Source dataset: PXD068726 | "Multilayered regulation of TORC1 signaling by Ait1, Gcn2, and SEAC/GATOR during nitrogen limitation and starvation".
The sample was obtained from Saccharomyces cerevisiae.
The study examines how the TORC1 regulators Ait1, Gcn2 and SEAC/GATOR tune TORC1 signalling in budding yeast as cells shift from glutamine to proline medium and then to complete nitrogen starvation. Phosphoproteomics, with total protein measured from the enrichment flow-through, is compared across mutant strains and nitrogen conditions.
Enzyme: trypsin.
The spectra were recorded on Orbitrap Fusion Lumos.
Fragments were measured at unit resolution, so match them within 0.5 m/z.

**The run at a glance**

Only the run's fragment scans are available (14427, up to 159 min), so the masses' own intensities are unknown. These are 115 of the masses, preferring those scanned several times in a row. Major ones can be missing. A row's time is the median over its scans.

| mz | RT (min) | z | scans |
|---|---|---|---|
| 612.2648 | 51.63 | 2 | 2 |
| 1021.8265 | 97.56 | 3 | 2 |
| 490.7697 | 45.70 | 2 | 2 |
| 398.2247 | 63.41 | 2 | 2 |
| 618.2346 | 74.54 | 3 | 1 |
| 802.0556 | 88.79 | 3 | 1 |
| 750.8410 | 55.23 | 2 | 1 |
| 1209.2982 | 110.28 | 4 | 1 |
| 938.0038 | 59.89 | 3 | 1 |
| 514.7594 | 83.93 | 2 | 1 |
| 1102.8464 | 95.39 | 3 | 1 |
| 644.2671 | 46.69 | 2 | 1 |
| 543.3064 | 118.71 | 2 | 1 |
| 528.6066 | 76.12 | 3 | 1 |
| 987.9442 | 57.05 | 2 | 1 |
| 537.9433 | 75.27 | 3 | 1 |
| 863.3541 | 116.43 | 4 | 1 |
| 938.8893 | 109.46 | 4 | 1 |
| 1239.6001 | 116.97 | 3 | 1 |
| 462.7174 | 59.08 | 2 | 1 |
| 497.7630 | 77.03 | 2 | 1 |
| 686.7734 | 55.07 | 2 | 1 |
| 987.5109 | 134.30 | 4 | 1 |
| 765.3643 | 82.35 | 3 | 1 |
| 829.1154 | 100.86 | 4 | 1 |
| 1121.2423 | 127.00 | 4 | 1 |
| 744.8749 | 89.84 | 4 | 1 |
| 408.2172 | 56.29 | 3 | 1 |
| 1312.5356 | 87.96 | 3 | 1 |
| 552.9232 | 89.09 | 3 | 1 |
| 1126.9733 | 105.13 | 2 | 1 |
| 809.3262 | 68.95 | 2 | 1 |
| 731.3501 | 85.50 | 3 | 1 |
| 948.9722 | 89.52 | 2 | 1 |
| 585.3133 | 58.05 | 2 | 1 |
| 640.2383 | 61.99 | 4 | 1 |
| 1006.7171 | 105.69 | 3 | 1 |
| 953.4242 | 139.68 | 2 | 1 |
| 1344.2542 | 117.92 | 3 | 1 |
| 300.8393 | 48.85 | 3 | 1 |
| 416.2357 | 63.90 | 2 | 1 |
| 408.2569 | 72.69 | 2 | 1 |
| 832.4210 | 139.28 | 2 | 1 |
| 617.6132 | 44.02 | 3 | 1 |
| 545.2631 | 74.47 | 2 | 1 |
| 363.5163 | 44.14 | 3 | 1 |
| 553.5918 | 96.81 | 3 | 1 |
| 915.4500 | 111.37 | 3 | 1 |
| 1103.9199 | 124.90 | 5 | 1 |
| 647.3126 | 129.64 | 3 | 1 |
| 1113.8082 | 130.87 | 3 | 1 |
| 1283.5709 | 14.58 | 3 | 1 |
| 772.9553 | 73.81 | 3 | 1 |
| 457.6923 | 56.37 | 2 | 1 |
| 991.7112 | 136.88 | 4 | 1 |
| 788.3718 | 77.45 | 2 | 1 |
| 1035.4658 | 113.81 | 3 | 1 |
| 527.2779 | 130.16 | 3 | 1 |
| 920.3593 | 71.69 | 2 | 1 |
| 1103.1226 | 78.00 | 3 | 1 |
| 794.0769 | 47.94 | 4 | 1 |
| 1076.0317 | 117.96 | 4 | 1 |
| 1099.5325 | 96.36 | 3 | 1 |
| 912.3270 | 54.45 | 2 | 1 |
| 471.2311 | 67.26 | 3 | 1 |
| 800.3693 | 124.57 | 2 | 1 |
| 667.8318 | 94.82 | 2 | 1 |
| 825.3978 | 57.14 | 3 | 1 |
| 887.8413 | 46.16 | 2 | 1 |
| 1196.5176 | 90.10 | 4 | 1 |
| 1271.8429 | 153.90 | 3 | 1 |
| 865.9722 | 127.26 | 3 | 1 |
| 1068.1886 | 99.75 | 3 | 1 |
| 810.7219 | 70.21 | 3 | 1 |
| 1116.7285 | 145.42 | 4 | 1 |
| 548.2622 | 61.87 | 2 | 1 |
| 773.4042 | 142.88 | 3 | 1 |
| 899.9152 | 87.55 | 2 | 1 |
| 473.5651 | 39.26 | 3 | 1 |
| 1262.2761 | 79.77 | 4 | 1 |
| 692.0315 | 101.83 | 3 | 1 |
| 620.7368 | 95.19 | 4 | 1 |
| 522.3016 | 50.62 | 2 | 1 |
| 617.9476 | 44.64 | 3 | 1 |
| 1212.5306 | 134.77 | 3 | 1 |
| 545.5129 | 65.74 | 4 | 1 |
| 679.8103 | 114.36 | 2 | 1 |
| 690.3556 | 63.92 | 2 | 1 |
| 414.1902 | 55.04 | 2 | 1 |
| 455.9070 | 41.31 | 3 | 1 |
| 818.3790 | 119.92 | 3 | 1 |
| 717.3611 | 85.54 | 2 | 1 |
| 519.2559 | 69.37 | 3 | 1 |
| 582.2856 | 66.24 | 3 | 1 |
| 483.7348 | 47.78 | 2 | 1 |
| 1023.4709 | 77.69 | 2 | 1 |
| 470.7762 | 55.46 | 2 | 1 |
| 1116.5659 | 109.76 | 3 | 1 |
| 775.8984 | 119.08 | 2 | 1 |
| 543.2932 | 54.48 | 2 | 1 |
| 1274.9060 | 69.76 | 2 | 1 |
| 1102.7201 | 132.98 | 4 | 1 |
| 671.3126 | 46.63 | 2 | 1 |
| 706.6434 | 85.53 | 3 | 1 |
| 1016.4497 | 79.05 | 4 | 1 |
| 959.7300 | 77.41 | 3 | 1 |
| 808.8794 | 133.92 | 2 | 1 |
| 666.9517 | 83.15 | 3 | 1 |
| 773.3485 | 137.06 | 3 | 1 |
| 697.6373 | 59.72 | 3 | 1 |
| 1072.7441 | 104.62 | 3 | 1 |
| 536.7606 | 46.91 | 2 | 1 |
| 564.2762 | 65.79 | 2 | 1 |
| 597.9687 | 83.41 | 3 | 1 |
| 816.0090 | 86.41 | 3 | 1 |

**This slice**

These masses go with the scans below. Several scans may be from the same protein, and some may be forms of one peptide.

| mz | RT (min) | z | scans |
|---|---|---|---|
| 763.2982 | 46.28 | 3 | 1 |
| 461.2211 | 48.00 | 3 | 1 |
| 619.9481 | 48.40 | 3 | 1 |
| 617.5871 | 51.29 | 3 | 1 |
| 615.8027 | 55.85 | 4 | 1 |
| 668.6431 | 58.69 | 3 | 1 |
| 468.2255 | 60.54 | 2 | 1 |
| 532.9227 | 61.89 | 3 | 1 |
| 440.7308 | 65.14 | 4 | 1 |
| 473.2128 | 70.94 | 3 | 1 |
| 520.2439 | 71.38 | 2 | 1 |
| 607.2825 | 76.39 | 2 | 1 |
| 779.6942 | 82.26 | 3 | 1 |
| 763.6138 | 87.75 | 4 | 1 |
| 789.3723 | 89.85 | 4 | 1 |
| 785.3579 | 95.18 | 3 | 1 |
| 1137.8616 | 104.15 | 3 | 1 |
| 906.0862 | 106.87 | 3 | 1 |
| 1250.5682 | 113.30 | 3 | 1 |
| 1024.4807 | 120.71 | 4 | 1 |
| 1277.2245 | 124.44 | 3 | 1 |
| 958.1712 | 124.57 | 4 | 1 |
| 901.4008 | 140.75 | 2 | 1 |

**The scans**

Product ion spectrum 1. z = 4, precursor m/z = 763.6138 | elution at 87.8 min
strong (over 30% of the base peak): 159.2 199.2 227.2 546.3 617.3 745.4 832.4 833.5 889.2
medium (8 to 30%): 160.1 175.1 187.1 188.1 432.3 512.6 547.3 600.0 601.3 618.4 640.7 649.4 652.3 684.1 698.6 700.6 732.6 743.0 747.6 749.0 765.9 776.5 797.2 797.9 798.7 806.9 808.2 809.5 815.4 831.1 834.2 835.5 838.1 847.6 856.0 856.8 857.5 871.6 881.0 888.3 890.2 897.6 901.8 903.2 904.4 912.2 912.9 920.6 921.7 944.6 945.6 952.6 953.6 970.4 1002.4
Putative peptide: LLSTPS[Phospho]PVNRSHNSS[Phospho]PTNGLSQANGTVR, probability 20%; or LLST[Phospho]PS[Phospho]PVNRSHNSSPTNGLSQANGTVR, probability 15%; or LLST[Phospho]PSPVNRSHNSS[Phospho]PTNGLSQANGTVR, probability 15%; or LLSTPS[Phospho]PVNRSHNS[Phospho]SPTNGLSQANGTVR, probability 5%
Positional isomers that this scan does not fully resolve.
From: Protein ECM21 (ECM21, P38167), if the peptide is right
Fragment annotation for the leading candidate: 175.1 is y1; 432.3 is y4; 546.3 is y5; 617.3 is y6; 745.4 is y7; 832.4 is y8; 1002.4 is y10; 227.2 is b2; 815.4 is y8-NH3; 199.2 is a2; 547.3 is y5 isotope; 618.4 is y6 isotope; 833.5 is y8 isotope

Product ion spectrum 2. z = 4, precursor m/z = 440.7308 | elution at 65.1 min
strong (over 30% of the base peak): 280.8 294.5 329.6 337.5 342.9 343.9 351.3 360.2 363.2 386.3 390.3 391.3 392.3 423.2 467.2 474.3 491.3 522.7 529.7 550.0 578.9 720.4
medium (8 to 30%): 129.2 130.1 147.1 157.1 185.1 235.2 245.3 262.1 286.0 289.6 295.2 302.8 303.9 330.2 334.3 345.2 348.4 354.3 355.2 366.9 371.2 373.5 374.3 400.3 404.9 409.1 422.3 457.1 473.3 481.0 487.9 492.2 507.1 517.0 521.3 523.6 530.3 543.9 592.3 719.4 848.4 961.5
Putative peptide: LAGRS[Phospho]PHLEDLTSRK, probability 99%
From: Down-regulator of invasive growth 2 (DIG2, Q03373)
Fragment annotation: 147.1 is y1; 390.3 is y3; 491.3 is y4; 302.8 is y5^2; 719.4 is y6; 360.2 is y6^2; 848.4 is y7; 961.5 is y8; 550.0 is y9^2; 507.1 is y12^3; 185.1 is b2; 400.3 is b7^2; 457.1 is b8^2; 521.3 is b9^2; 578.9 is b10^2; 386.3 is b10^3; 129.2 is y1-H2O; 473.3 is y4-H2O; 467.2 is b5-H3PO4; 351.3 is b7-H3PO4^2; 529.7 is b10-H3PO4^2; 157.1 is a2; 492.2 is y4 isotope

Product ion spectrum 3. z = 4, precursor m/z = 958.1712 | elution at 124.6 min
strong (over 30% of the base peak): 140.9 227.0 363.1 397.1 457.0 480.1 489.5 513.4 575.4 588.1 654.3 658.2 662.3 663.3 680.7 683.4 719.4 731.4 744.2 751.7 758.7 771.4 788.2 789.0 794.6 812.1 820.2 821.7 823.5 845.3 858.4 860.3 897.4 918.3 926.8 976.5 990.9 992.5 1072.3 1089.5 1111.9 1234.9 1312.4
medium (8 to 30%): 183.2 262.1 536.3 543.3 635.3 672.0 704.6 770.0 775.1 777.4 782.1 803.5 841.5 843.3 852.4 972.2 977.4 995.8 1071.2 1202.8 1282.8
Putative peptide: NRTPFDGTSIIS[Phospho]EGNES[Phospho]LQSTNSNESQISPDSTR selected as M+1, probability 10%; or NRTPFDGTSIISEGNESLQS[Phospho]TNS[Phospho]NESQISPDSTR selected as M+1, probability 5%; or NRTPFDGTSIISEGNESLQS[Phospho]TNSNES[Phospho]QISPDSTR selected as M+1, probability 5%; or NRTPFDGTSIISEGNES[Phospho]LQS[Phospho]TNSNESQISPDSTR selected as M+1, probability 5%
Positional isomers that this scan does not fully resolve.
From: Uncharacterized membrane protein YGL140C (YGL140C, P53120), if the peptide is right
Fragment annotation for the leading candidate: 363.1 is y3; 575.4 is y5; 662.3 is y6; 812.1 is y15^2; 731.4 is b6; 788.2 is b7; 976.5 is b9; 1089.5 is b10; 1202.8 is b11; 663.3 is y6 isotope

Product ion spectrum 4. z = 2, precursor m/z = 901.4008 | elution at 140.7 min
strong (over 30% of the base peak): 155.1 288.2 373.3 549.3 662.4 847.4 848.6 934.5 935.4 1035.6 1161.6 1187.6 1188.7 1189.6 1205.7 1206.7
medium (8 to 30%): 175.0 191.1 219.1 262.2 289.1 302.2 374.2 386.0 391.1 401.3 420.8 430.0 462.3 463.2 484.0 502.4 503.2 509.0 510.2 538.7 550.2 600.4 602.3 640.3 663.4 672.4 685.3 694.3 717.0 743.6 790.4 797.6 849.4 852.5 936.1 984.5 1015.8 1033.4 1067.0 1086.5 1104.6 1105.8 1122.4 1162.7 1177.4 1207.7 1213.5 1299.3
Putative peptide: AFS[Phospho]ITS[Phospho]TSGQLSSLSR, probability 90%
From: Uncharacterized membrane protein YGL140C (YGL140C, P53120)
Fragment annotation: 175.0 is y1; 262.2 is y2; 462.3 is y4; 549.3 is y5; 662.4 is y6; 790.4 is y7; 847.4 is y8; 934.5 is y9; 1035.6 is y10; 219.1 is b2; 386.0 is b3; 600.4 is b5; 1104.6 is y11-H3PO4; 1205.7 is y12-H3PO4; 743.6 is y14-H3PO4^2; 288.2 is b3-H3PO4; 401.3 is b4-H3PO4; 502.4 is b5-H3PO4; 1122.4 is b10-H2O; 191.1 is a2; 852.5 is prec-H3PO4^2; 550.2 is y5 isotope; 663.4 is y6 isotope; 935.4 is y9 isotope; 1105.8 is y11-H3PO4 isotope; 1206.7 is y12-H3PO4 isotope

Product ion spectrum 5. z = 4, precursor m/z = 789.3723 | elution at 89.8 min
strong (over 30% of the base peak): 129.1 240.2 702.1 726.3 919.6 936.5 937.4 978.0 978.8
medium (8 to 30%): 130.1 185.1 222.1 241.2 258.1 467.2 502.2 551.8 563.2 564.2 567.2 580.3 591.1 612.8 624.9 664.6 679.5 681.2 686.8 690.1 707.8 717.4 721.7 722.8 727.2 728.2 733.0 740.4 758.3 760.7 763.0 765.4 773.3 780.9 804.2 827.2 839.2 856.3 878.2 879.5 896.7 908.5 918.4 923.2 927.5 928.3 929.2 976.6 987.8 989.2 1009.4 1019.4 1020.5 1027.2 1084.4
Putative peptide: EKEDEENDITNSHINRLT[Phospho]PLYETSAR, probability 98%
From: Kinetochore protein SLK19 (SLK19, Q08581)
Fragment annotation: 563.2 is y5; 726.3 is y6; 839.2 is y7; 936.5 is y8; 919.6 is y15^2; 976.6 is y16^2; 1027.2 is y17^2; 1009.4 is y25^3; 258.1 is b2; 502.2 is b4; 989.2 is b8; 702.1 is y12-H3PO4^2; 927.5 is y16-H3PO4^2; 978.0 is y17-H3PO4^2; 240.2 is b2-H2O; 856.3 is b7-H2O; 1084.4 is b9-H2O; 551.8 is b9^2 or y14-H3PO4^3; 1019.4 is b17^2 or y9-H3PO4; 727.2 is y6 isotope; 937.4 is y8 isotope

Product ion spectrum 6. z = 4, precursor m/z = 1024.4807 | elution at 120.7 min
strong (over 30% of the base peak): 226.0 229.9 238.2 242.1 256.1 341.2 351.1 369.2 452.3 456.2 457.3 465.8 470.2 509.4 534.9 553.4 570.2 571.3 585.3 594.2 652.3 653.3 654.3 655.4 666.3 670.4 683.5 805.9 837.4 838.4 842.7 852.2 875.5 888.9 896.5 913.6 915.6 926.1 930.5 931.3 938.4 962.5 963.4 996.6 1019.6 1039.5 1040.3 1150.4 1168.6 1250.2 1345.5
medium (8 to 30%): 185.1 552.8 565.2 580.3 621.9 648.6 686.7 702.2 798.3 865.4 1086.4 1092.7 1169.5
Putative peptide: QEQSDNLDSSTASVLPASITTVPQDDNIETTGNTESSDK, probability 60%
From: Transcriptional regulatory protein SIN3 (SIN3, P22579), if the peptide is right
Fragment annotation: 565.2 is y5; 666.3 is y6; 837.4 is y8; 938.4 is y9; 1039.5 is y10; 1168.6 is y11; 702.2 is b6; 930.5 is b8; 552.8 is b10^2; 570.2 is b5-H2O; 798.3 is b7-NH3; 1086.4 is b10-H2O; 838.4 is y8 isotope; 931.3 is b8 isotope; 1040.3 is y10 isotope; 1169.5 is y11 isotope

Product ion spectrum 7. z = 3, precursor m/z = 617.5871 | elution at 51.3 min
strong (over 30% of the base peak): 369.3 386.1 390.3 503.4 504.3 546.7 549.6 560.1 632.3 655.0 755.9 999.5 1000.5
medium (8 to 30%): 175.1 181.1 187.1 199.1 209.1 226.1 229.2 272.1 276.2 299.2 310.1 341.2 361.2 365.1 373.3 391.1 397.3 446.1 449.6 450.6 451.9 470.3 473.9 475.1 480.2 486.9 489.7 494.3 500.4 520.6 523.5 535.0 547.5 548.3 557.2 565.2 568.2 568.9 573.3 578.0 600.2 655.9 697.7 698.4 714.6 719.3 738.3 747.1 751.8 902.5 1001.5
Putative peptide: ENNSGDHPGS[Phospho]GSELNTR, probability 90%; or ENNSGDHPGSGS[Phospho]ELNTR, probability 5%
Positional isomers that this scan does not fully resolve.
From: Protein ECM21 (ECM21, P38167)
Fragment annotation for the leading candidate: 175.1 is y1; 276.2 is y2; 390.3 is y3; 503.4 is y4; 632.3 is y5; 719.3 is y6; 549.6 is y10^2; 451.9 is y9-H3PO4^2; 655.0 is y13-H3PO4^2; 226.1 is b2-H2O; 341.2 is b3-NH3; 600.2 is b6-NH3

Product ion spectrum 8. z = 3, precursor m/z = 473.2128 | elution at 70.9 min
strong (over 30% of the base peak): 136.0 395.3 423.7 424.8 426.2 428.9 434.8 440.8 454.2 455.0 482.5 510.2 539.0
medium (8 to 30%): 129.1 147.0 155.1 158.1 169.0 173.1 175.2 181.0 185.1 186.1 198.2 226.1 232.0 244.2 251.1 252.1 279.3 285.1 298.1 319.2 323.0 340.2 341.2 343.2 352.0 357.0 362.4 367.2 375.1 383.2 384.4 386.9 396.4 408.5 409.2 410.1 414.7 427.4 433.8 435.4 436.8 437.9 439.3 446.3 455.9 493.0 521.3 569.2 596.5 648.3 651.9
Putative peptide: QDLDRS[Phospho]IDYGR, probability 99%
From: Kinetochore protein SLK19 (SLK19, Q08581)
Fragment annotation: 175.2 is y1; 232.0 is y2; 395.3 is y3; 510.2 is y4; 244.2 is b2; 482.5 is y8-H3PO4^2; 539.0 is y9-H3PO4^2; 226.1 is b2-H2O; 440.8 is prec-H3PO4^3; 136.0 is immonium Y; 396.4 is y3 isotope

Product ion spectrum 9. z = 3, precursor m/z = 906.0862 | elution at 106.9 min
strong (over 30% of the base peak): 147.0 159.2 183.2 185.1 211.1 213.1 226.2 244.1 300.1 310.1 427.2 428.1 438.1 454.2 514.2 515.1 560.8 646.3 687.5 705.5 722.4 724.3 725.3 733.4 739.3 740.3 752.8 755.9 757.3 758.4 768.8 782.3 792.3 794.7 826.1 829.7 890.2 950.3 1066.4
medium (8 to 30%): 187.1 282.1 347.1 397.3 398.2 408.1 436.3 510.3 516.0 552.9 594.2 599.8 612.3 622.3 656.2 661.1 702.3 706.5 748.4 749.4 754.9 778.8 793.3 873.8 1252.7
Putative peptide: QDSNSPQPIVSPDSSSSLSSTTS[Phospho]SLK, probability 30%; or QDSNSPQPIVSPDSSSSLSSTT[Phospho]SSLK, probability 20%; or QDSNSPQPIVSPDSSSSLSS[Phospho]TTSSLK, probability 15%; or QDSNSPQPIVSPDSSSSLSST[Phospho]TSSLK, probability 15%
Positional isomers that this scan does not fully resolve.
From: Protein ECM21 (ECM21, P38167), if the peptide is right
Fragment annotation for the leading candidate: 147.0 is y1; 347.1 is y3; 514.2 is y4; 890.2 is y8; 782.3 is y15^2; 826.1 is y16^2; 244.1 is b2; 757.3 is b7; 1066.4 is b10; 792.3 is y8-H3PO4; 612.3 is b6-NH3; 873.8 is prec-H3PO4^3

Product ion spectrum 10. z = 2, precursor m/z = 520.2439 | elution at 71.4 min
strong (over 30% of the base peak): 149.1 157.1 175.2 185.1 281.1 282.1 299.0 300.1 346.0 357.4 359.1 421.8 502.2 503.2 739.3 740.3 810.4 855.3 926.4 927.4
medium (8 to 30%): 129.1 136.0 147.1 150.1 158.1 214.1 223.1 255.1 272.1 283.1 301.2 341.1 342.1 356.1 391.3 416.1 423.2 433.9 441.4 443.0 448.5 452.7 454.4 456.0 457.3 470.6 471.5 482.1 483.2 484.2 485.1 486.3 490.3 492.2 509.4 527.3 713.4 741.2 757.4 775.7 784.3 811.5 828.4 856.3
Putative peptide: IADDTS[Phospho]PLK, probability 90%; or IADDT[Phospho]SPLK, probability 10%
Positional isomers that this scan does not fully resolve.
From: Protein FMP27, mitochondrial (FMP27, Q06179)
Fragment annotation for the leading candidate: 147.1 is y1; 357.4 is y3; 740.3 is y6; 855.3 is y7; 926.4 is y8; 185.1 is b2; 300.1 is b3; 129.1 is y1-H2O; 527.3 is y5-H3PO4; 757.4 is y7-H3PO4; 828.4 is y8-H3PO4; 282.1 is b3-H2O; 157.1 is a2; 272.1 is a3; 471.5 is prec-H3PO4^2; 741.2 is y6 isotope; 856.3 is y7 isotope; 927.4 is y8 isotope

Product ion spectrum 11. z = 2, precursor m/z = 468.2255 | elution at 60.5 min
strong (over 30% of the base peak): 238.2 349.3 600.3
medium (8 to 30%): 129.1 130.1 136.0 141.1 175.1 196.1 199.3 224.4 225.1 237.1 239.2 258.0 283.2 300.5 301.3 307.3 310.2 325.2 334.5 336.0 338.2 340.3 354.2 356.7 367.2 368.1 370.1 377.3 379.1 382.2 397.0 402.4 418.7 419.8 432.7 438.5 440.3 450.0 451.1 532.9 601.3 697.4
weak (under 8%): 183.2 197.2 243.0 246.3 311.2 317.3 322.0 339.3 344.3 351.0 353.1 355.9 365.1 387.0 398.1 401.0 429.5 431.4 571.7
Putative peptide: S[Phospho]APPNITR, probability 95%
From: Down-regulator of invasive growth 2 (DIG2, Q03373)
Fragment annotation: 175.1 is y1; 600.3 is y5; 697.4 is y6; 349.3 is y6^2; 336.0 is b3; 141.1 is b2-H3PO4; 238.2 is b3-H3PO4; 601.3 is y5 isotope

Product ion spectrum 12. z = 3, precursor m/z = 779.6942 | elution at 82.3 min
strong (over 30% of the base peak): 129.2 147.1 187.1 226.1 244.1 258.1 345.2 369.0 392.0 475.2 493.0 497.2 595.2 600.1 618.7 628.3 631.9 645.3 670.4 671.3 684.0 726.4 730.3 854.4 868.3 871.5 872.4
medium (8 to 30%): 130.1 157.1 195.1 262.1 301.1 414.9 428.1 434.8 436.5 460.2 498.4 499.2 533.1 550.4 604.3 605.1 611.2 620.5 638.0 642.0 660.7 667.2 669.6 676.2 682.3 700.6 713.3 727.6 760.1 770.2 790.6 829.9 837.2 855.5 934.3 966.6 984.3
Putative peptide: KIQEEENLANSDDT[Phospho]PLDTPK, probability 90%; or KIQEEENLANS[Phospho]DDTPLDTPK, probability 10%
Positional isomers that this scan does not fully resolve.
From: Protein NUD1 (NUD1, P32336)
Fragment annotation for the leading candidate: 147.1 is y1; 244.1 is y2; 345.2 is y3; 460.2 is y4; 670.4 is y6; 642.0 is y11^2; 499.2 is b4; 628.3 is b5; 493.0 is b8^2; 434.8 is y8-H3PO4^2; 611.2 is b5-NH3; 854.4 is b7-NH3; 966.6 is b8-H2O or y8; 984.3 is y17^2 or b8

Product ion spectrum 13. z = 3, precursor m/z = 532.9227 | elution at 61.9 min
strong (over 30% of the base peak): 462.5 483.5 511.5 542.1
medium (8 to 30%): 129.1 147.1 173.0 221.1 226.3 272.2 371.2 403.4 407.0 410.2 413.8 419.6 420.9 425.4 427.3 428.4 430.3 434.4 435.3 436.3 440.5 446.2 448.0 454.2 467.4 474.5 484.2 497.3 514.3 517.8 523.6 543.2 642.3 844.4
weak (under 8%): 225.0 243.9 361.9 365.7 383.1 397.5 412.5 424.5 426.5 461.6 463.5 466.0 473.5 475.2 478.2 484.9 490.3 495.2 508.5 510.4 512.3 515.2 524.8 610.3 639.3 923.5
Putative peptide: no peptide assigned

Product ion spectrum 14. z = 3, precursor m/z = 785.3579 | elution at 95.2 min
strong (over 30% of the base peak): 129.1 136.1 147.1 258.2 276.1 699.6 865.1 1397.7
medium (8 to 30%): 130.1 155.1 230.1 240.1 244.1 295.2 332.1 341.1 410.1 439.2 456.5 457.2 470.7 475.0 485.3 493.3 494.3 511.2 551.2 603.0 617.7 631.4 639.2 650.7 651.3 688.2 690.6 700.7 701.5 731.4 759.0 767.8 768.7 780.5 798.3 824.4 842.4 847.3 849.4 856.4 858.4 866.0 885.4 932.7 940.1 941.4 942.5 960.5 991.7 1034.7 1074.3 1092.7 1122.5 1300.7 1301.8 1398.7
Putative peptide: not identified

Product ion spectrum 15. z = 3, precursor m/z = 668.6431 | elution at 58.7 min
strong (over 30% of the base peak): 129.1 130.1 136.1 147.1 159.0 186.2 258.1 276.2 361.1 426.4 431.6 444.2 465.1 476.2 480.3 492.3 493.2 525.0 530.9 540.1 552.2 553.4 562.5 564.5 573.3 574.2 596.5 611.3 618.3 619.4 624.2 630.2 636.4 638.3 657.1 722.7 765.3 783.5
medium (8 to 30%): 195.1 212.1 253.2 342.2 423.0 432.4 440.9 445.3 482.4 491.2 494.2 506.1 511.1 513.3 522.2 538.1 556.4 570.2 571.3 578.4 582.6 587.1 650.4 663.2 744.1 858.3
Putative peptide: EEDHSGKPPTITTS[Phospho]PAEK, probability 65%; or EEDHSGKPPTITT[Phospho]SPAEK, probability 30%
Positional isomers that this scan does not fully resolve.
From: Down-regulator of invasive growth 2 (DIG2, Q03373)
Fragment annotation for the leading candidate: 147.1 is y1; 276.2 is y2; 444.2 is y4; 511.1 is b4; 783.5 is b7; 440.9 is b8^2; 540.1 is b10^2; 596.5 is b11^2; 129.1 is y1-H2O; 513.3 is y5-H3PO4; 570.2 is a5; 611.3 is y5 or y11^2; 636.4 is prec-H3PO4^3; 445.3 is y4 isotope

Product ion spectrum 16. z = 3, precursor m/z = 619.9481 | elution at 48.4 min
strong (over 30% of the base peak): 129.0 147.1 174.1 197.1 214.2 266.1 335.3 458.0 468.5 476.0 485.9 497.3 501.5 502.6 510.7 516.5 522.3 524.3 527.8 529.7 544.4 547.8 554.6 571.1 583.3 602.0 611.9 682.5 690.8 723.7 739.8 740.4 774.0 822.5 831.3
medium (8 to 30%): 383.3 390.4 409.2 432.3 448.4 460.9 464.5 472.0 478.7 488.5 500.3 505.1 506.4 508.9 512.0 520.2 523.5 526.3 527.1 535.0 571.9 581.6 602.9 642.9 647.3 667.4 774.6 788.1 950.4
Putative peptide: VNS[Phospho]PSDEVKDKEDTSK, probability 98%
From: rRNA-processing protein UTP23 (UTP23, Q12339)
Fragment annotation: 147.1 is y1; 335.3 is y3; 822.5 is y7; 950.4 is y8; 476.0 is y8^2; 647.3 is y11^2; 690.8 is y12^2; 739.8 is y13^2; 214.2 is b2; 508.9 is b13^3; 432.3 is y4-H2O or y11^3

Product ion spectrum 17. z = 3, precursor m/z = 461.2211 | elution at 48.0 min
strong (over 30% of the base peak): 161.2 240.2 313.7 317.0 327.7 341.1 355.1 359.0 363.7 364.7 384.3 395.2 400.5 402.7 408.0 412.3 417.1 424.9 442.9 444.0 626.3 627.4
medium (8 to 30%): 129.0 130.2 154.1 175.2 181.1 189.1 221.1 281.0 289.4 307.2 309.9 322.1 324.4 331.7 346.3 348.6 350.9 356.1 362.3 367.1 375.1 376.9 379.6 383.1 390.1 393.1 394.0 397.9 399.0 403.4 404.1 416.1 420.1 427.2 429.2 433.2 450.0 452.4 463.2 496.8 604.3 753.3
Putative peptide: TSS[Phospho]TPTTPERPK, probability 45%; or TSST[Phospho]PTTPERPK, probability 20%; or TS[Phospho]STPTTPERPK, probability 15%; or T[Phospho]SSTPTTPERPK, probability 5%
Positional isomers that this scan does not fully resolve.
From: Rho-GTPase-activating protein RGD3 (RGD3, P38870)
Fragment annotation for the leading candidate: 400.5 is y3; 626.3 is y5; 463.2 is y8^2; 189.1 is b2; 427.2 is b8^2; 442.9 is b9-H3PO4^2; 161.2 is a2; 627.4 is y5 isotope

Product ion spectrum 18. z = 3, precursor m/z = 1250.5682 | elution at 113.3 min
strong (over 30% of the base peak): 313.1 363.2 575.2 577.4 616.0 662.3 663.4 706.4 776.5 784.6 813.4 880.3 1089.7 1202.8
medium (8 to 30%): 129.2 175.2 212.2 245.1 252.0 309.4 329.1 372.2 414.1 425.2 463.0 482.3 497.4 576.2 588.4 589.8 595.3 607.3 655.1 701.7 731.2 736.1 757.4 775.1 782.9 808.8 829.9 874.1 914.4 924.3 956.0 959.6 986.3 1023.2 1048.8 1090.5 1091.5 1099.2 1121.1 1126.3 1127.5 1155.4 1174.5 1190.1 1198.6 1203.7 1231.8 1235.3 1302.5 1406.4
Putative peptide: NRTPFDGTSIISEGNESLQSTNSNES[Phospho]QISPDSTR selected as M+1, probability 50%; or NRTPFDGTSIISEGNESLQSTNS[Phospho]NESQISPDSTR selected as M+1, probability 10%; or NRTPFDGTSIISEGNES[Phospho]LQSTNSNESQISPDSTR selected as M+1, probability 5%; or NRTPFDGTSIISEGNESLQS[Phospho]TNSNESQISPDSTR selected as M+1, probability 5%
Positional isomers that this scan does not fully resolve.
From: Uncharacterized membrane protein YGL140C (YGL140C, P53120), if the peptide is right
Fragment annotation for the leading candidate: 175.2 is y1; 363.2 is y3; 575.2 is y5; 662.3 is y6; 775.1 is y7; 372.2 is b3; 731.2 is b6; 1089.7 is b10; 1202.8 is b11; 757.4 is y7-H2O; 1302.5 is y12-H3PO4; 576.2 is y5 isotope; 663.4 is y6 isotope; 1203.7 is b11 isotope

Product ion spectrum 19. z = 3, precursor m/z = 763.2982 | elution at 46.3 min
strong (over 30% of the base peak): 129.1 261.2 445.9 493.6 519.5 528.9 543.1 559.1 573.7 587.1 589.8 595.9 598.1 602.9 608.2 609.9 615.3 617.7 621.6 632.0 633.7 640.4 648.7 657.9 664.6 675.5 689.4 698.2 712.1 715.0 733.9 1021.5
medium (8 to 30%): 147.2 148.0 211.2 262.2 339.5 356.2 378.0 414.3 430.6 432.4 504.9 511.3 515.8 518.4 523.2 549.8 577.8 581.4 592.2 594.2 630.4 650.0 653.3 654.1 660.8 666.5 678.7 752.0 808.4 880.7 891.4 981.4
Putative peptide: KVS[Phospho]QHDNDDC[Carbamidomethyl]DAAGSTDMNK, probability 75%; or KVSQHDNDDC[Carbamidomethyl]DAAGS[Phospho]TDMNK, probability 20%
Positional isomers that this scan does not fully resolve.
From: Rho-GTPase-activating protein RGD3 (RGD3, P38870)
Fragment annotation for the leading candidate: 147.2 is y1; 261.2 is y2; 608.2 is y5; 523.2 is b4; 640.4 is b10^2; 698.2 is b11^2; 891.4 is b16^2; 129.1 is y1-H2O; 211.2 is b2-NH3; 339.5 is b6-H3PO4^2; 511.3 is b9-H3PO4^2; 648.7 is b11-H3PO4^2

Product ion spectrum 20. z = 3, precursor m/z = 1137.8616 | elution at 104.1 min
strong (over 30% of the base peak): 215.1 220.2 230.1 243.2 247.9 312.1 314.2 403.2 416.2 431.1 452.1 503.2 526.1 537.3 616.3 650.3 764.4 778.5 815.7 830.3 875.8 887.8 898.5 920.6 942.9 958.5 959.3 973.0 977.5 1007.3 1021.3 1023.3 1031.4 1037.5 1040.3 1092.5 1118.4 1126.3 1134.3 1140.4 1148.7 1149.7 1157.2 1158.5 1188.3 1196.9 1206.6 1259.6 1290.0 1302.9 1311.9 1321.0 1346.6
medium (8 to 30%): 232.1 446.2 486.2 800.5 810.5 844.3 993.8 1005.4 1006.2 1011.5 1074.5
Putative peptide: no confident match

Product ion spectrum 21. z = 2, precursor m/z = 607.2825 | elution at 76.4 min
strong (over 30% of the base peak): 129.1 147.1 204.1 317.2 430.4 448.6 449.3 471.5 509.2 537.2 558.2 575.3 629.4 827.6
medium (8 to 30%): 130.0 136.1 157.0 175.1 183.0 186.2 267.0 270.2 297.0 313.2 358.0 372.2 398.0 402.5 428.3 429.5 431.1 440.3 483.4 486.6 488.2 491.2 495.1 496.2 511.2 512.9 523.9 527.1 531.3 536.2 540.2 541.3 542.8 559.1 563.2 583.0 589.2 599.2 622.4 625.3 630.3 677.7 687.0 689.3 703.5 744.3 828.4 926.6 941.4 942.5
Putative peptide: SSNT[Phospho]DAQLLGK, probability 70%; or SS[Phospho]NTDAQLLGK, probability 15%; or S[Phospho]SNTDAQLLGK, probability 10%
Positional isomers that this scan does not fully resolve.
From: Protein ECM21 (ECM21, P38167)
Fragment annotation for the leading candidate: 204.1 is y2; 317.2 is y3; 430.4 is y4; 629.4 is y6; 744.3 is y7; 175.1 is b2; 129.1 is y1-H2O; 186.2 is y2-H2O; 541.3 is y5-NH3; 827.6 is y8-H3PO4; 941.4 is y9-H3PO4; 471.5 is y9-H3PO4^2; 157.0 is b2-H2O; 372.2 is b4-H3PO4; 147.1 is y1 or a2; 630.3 is y6 isotope

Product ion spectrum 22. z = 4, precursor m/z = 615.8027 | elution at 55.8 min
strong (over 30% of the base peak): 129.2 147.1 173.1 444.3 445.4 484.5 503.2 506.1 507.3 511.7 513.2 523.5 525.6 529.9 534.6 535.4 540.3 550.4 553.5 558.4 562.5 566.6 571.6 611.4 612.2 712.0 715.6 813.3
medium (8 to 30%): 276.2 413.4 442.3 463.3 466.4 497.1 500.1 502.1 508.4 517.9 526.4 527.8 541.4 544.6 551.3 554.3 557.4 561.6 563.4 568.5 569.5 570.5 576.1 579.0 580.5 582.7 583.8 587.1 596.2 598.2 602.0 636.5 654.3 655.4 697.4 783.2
Putative peptide: LSQKEEDHSGKPPTITTS[Phospho]PAEK, probability 80%; or LSQKEEDHSGKPPTITT[Phospho]SPAEK, probability 10%; or LSQKEEDHSGKPPTIT[Phospho]TSPAEK, probability 5%
Positional isomers that this scan does not fully resolve.
From: Down-regulator of invasive growth 2 (DIG2, Q03373)
Fragment annotation for the leading candidate: 147.1 is y1; 276.2 is y2; 444.3 is y4; 813.3 is y7; 783.2 is y21^3; 484.5 is b8^2; 527.8 is b9^2; 129.2 is y1-H2O; 697.4 is b6-H2O; 173.1 is a2; 611.4 is y5 or y11^2; 715.6 is b6 or y7-H3PO4

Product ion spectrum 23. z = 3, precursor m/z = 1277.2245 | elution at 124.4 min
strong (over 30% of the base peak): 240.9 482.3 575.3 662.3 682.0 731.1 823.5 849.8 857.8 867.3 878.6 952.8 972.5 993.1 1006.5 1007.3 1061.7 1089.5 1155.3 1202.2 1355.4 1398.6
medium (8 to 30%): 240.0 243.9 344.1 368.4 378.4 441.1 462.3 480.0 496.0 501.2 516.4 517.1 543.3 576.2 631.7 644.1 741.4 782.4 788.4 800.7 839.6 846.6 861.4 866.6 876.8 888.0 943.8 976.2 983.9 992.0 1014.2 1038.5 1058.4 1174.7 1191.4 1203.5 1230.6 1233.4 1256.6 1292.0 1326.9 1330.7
Putative peptide: NRTPFDGTSIISEGNESLQS[Phospho]TNSNES[Phospho]QISPDSTR selected as M+1, probability 15%; or NRTPFDGTSIISEGNESLQSTNS[Phospho]NES[Phospho]QISPDSTR selected as M+1, probability 10%; or NRTPFDGTSIISEGNESLQS[Phospho]TNSNESQIS[Phospho]PDSTR selected as M+1, probability 5%; or NRTPFDGTSIISEGNESLQS[Phospho]TNS[Phospho]NESQISPDSTR selected as M+1, probability 5%
Positional isomers that this scan does not fully resolve.
From: Uncharacterized membrane protein YGL140C (YGL140C, P53120), if the peptide is right
Fragment annotation for the leading candidate: 575.3 is y5; 662.3 is y6; 731.1 is b6; 788.4 is b7; 1089.5 is b10; 972.5 is y9-H3PO4; 1058.4 is b20-H3PO4^2; 344.1 is a3; 861.4 is a8; 576.2 is y5 isotope

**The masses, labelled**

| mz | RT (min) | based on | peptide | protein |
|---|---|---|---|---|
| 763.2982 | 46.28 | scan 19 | KVS[Phospho]QHDNDDC[Carbamidomethyl]DAAGSTDMNK (site uncertain) | RGD3 |
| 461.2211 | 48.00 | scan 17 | TSS[Phospho]TPTTPERPK (site uncertain) | RGD3 |
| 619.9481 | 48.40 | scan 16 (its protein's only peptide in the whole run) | VNS[Phospho]PSDEVKDKEDTSK | UTP23 (rests on one peptide) |
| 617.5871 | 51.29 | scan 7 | ENNSGDHPGS[Phospho]GSELNTR (site uncertain) | ECM21 |
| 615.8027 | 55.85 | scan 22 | LSQKEEDHSGKPPTITTS[Phospho]PAEK (site uncertain) | DIG2 |
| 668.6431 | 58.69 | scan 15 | EEDHSGKPPTITTS[Phospho]PAEK (site uncertain) | DIG2 |
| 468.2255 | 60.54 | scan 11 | S[Phospho]APPNITR | DIG2 |
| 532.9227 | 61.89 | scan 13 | unlabelled | - |
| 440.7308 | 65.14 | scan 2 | LAGRS[Phospho]PHLEDLTSRK | DIG2 |
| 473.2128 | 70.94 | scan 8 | QDLDRS[Phospho]IDYGR | SLK19 |
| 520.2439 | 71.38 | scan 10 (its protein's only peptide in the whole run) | IADDTS[Phospho]PLK (site uncertain) | FMP27 (rests on one peptide) |
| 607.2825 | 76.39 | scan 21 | SSNT[Phospho]DAQLLGK (site uncertain) | ECM21 |
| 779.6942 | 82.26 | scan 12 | KIQEEENLANSDDT[Phospho]PLDTPK (site uncertain) | NUD1 |
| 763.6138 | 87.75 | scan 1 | LLSTPS[Phospho]PVNRSHNSS[Phospho]PTNGLSQANGTVR (only a guess) | ECM21, if the peptide is right |
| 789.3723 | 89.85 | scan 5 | EKEDEENDITNSHINRLT[Phospho]PLYETSAR | SLK19 |
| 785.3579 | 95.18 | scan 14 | unlabelled | - |
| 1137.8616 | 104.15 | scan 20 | unlabelled | - |
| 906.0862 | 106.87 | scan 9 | QDSNSPQPIVSPDSSSSLSSTTS[Phospho]SLK (only a guess) | ECM21, if the peptide is right |
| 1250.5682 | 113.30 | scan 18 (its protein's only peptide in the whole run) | NRTPFDGTSIISEGNESLQSTNSNES[Phospho]QISPDSTR selected as M+1 (only a guess) | YGL140C, if the peptide is right (rests on one peptide) |
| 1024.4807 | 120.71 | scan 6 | QEQSDNLDSSTASVLPASITTVPQDDNIETTGNTESSDK (uncertain) | SIN3, if the peptide is right |
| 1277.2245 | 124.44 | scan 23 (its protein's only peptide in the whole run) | NRTPFDGTSIISEGNESLQS[Phospho]TNSNES[Phospho]QISPDSTR selected as M+1 (only a guess) | YGL140C, if the peptide is right (rests on one peptide) |
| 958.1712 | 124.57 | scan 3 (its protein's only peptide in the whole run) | NRTPFDGTSIIS[Phospho]EGNES[Phospho]LQSTNSNESQISPDSTR selected as M+1 (only a guess) | YGL140C, if the peptide is right (rests on one peptide) |
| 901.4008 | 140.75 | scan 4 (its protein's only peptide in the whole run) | AFS[Phospho]ITS[Phospho]TSGQLSSLSR | YGL140C (rests on one peptide) |

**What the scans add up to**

- Scans 2, 11, 15 and 22: 4 peptides of Down-regulator of invasive growth 2 (DIG2, Q03373). These scans cover residues 67-88, 124-131 and 221-235 of its 323 residues.
- Scans 5 and 8: 2 peptides of Kinetochore protein SLK19 (SLK19, Q08581). These scans cover residues 67-77 and 256-281 of its 821 residues.
- Scans 7 and 21: 2 peptides of Protein ECM21 (ECM21, P38167). These scans cover residues 84-94 and 297-313 of its 1117 residues. Scans 1 and 9 may belong here too.
- Scans 17 and 19: 2 peptides of Rho-GTPase-activating protein RGD3 (RGD3, P38870). These scans cover residues 354-373 and 757-768 of its 785 residues.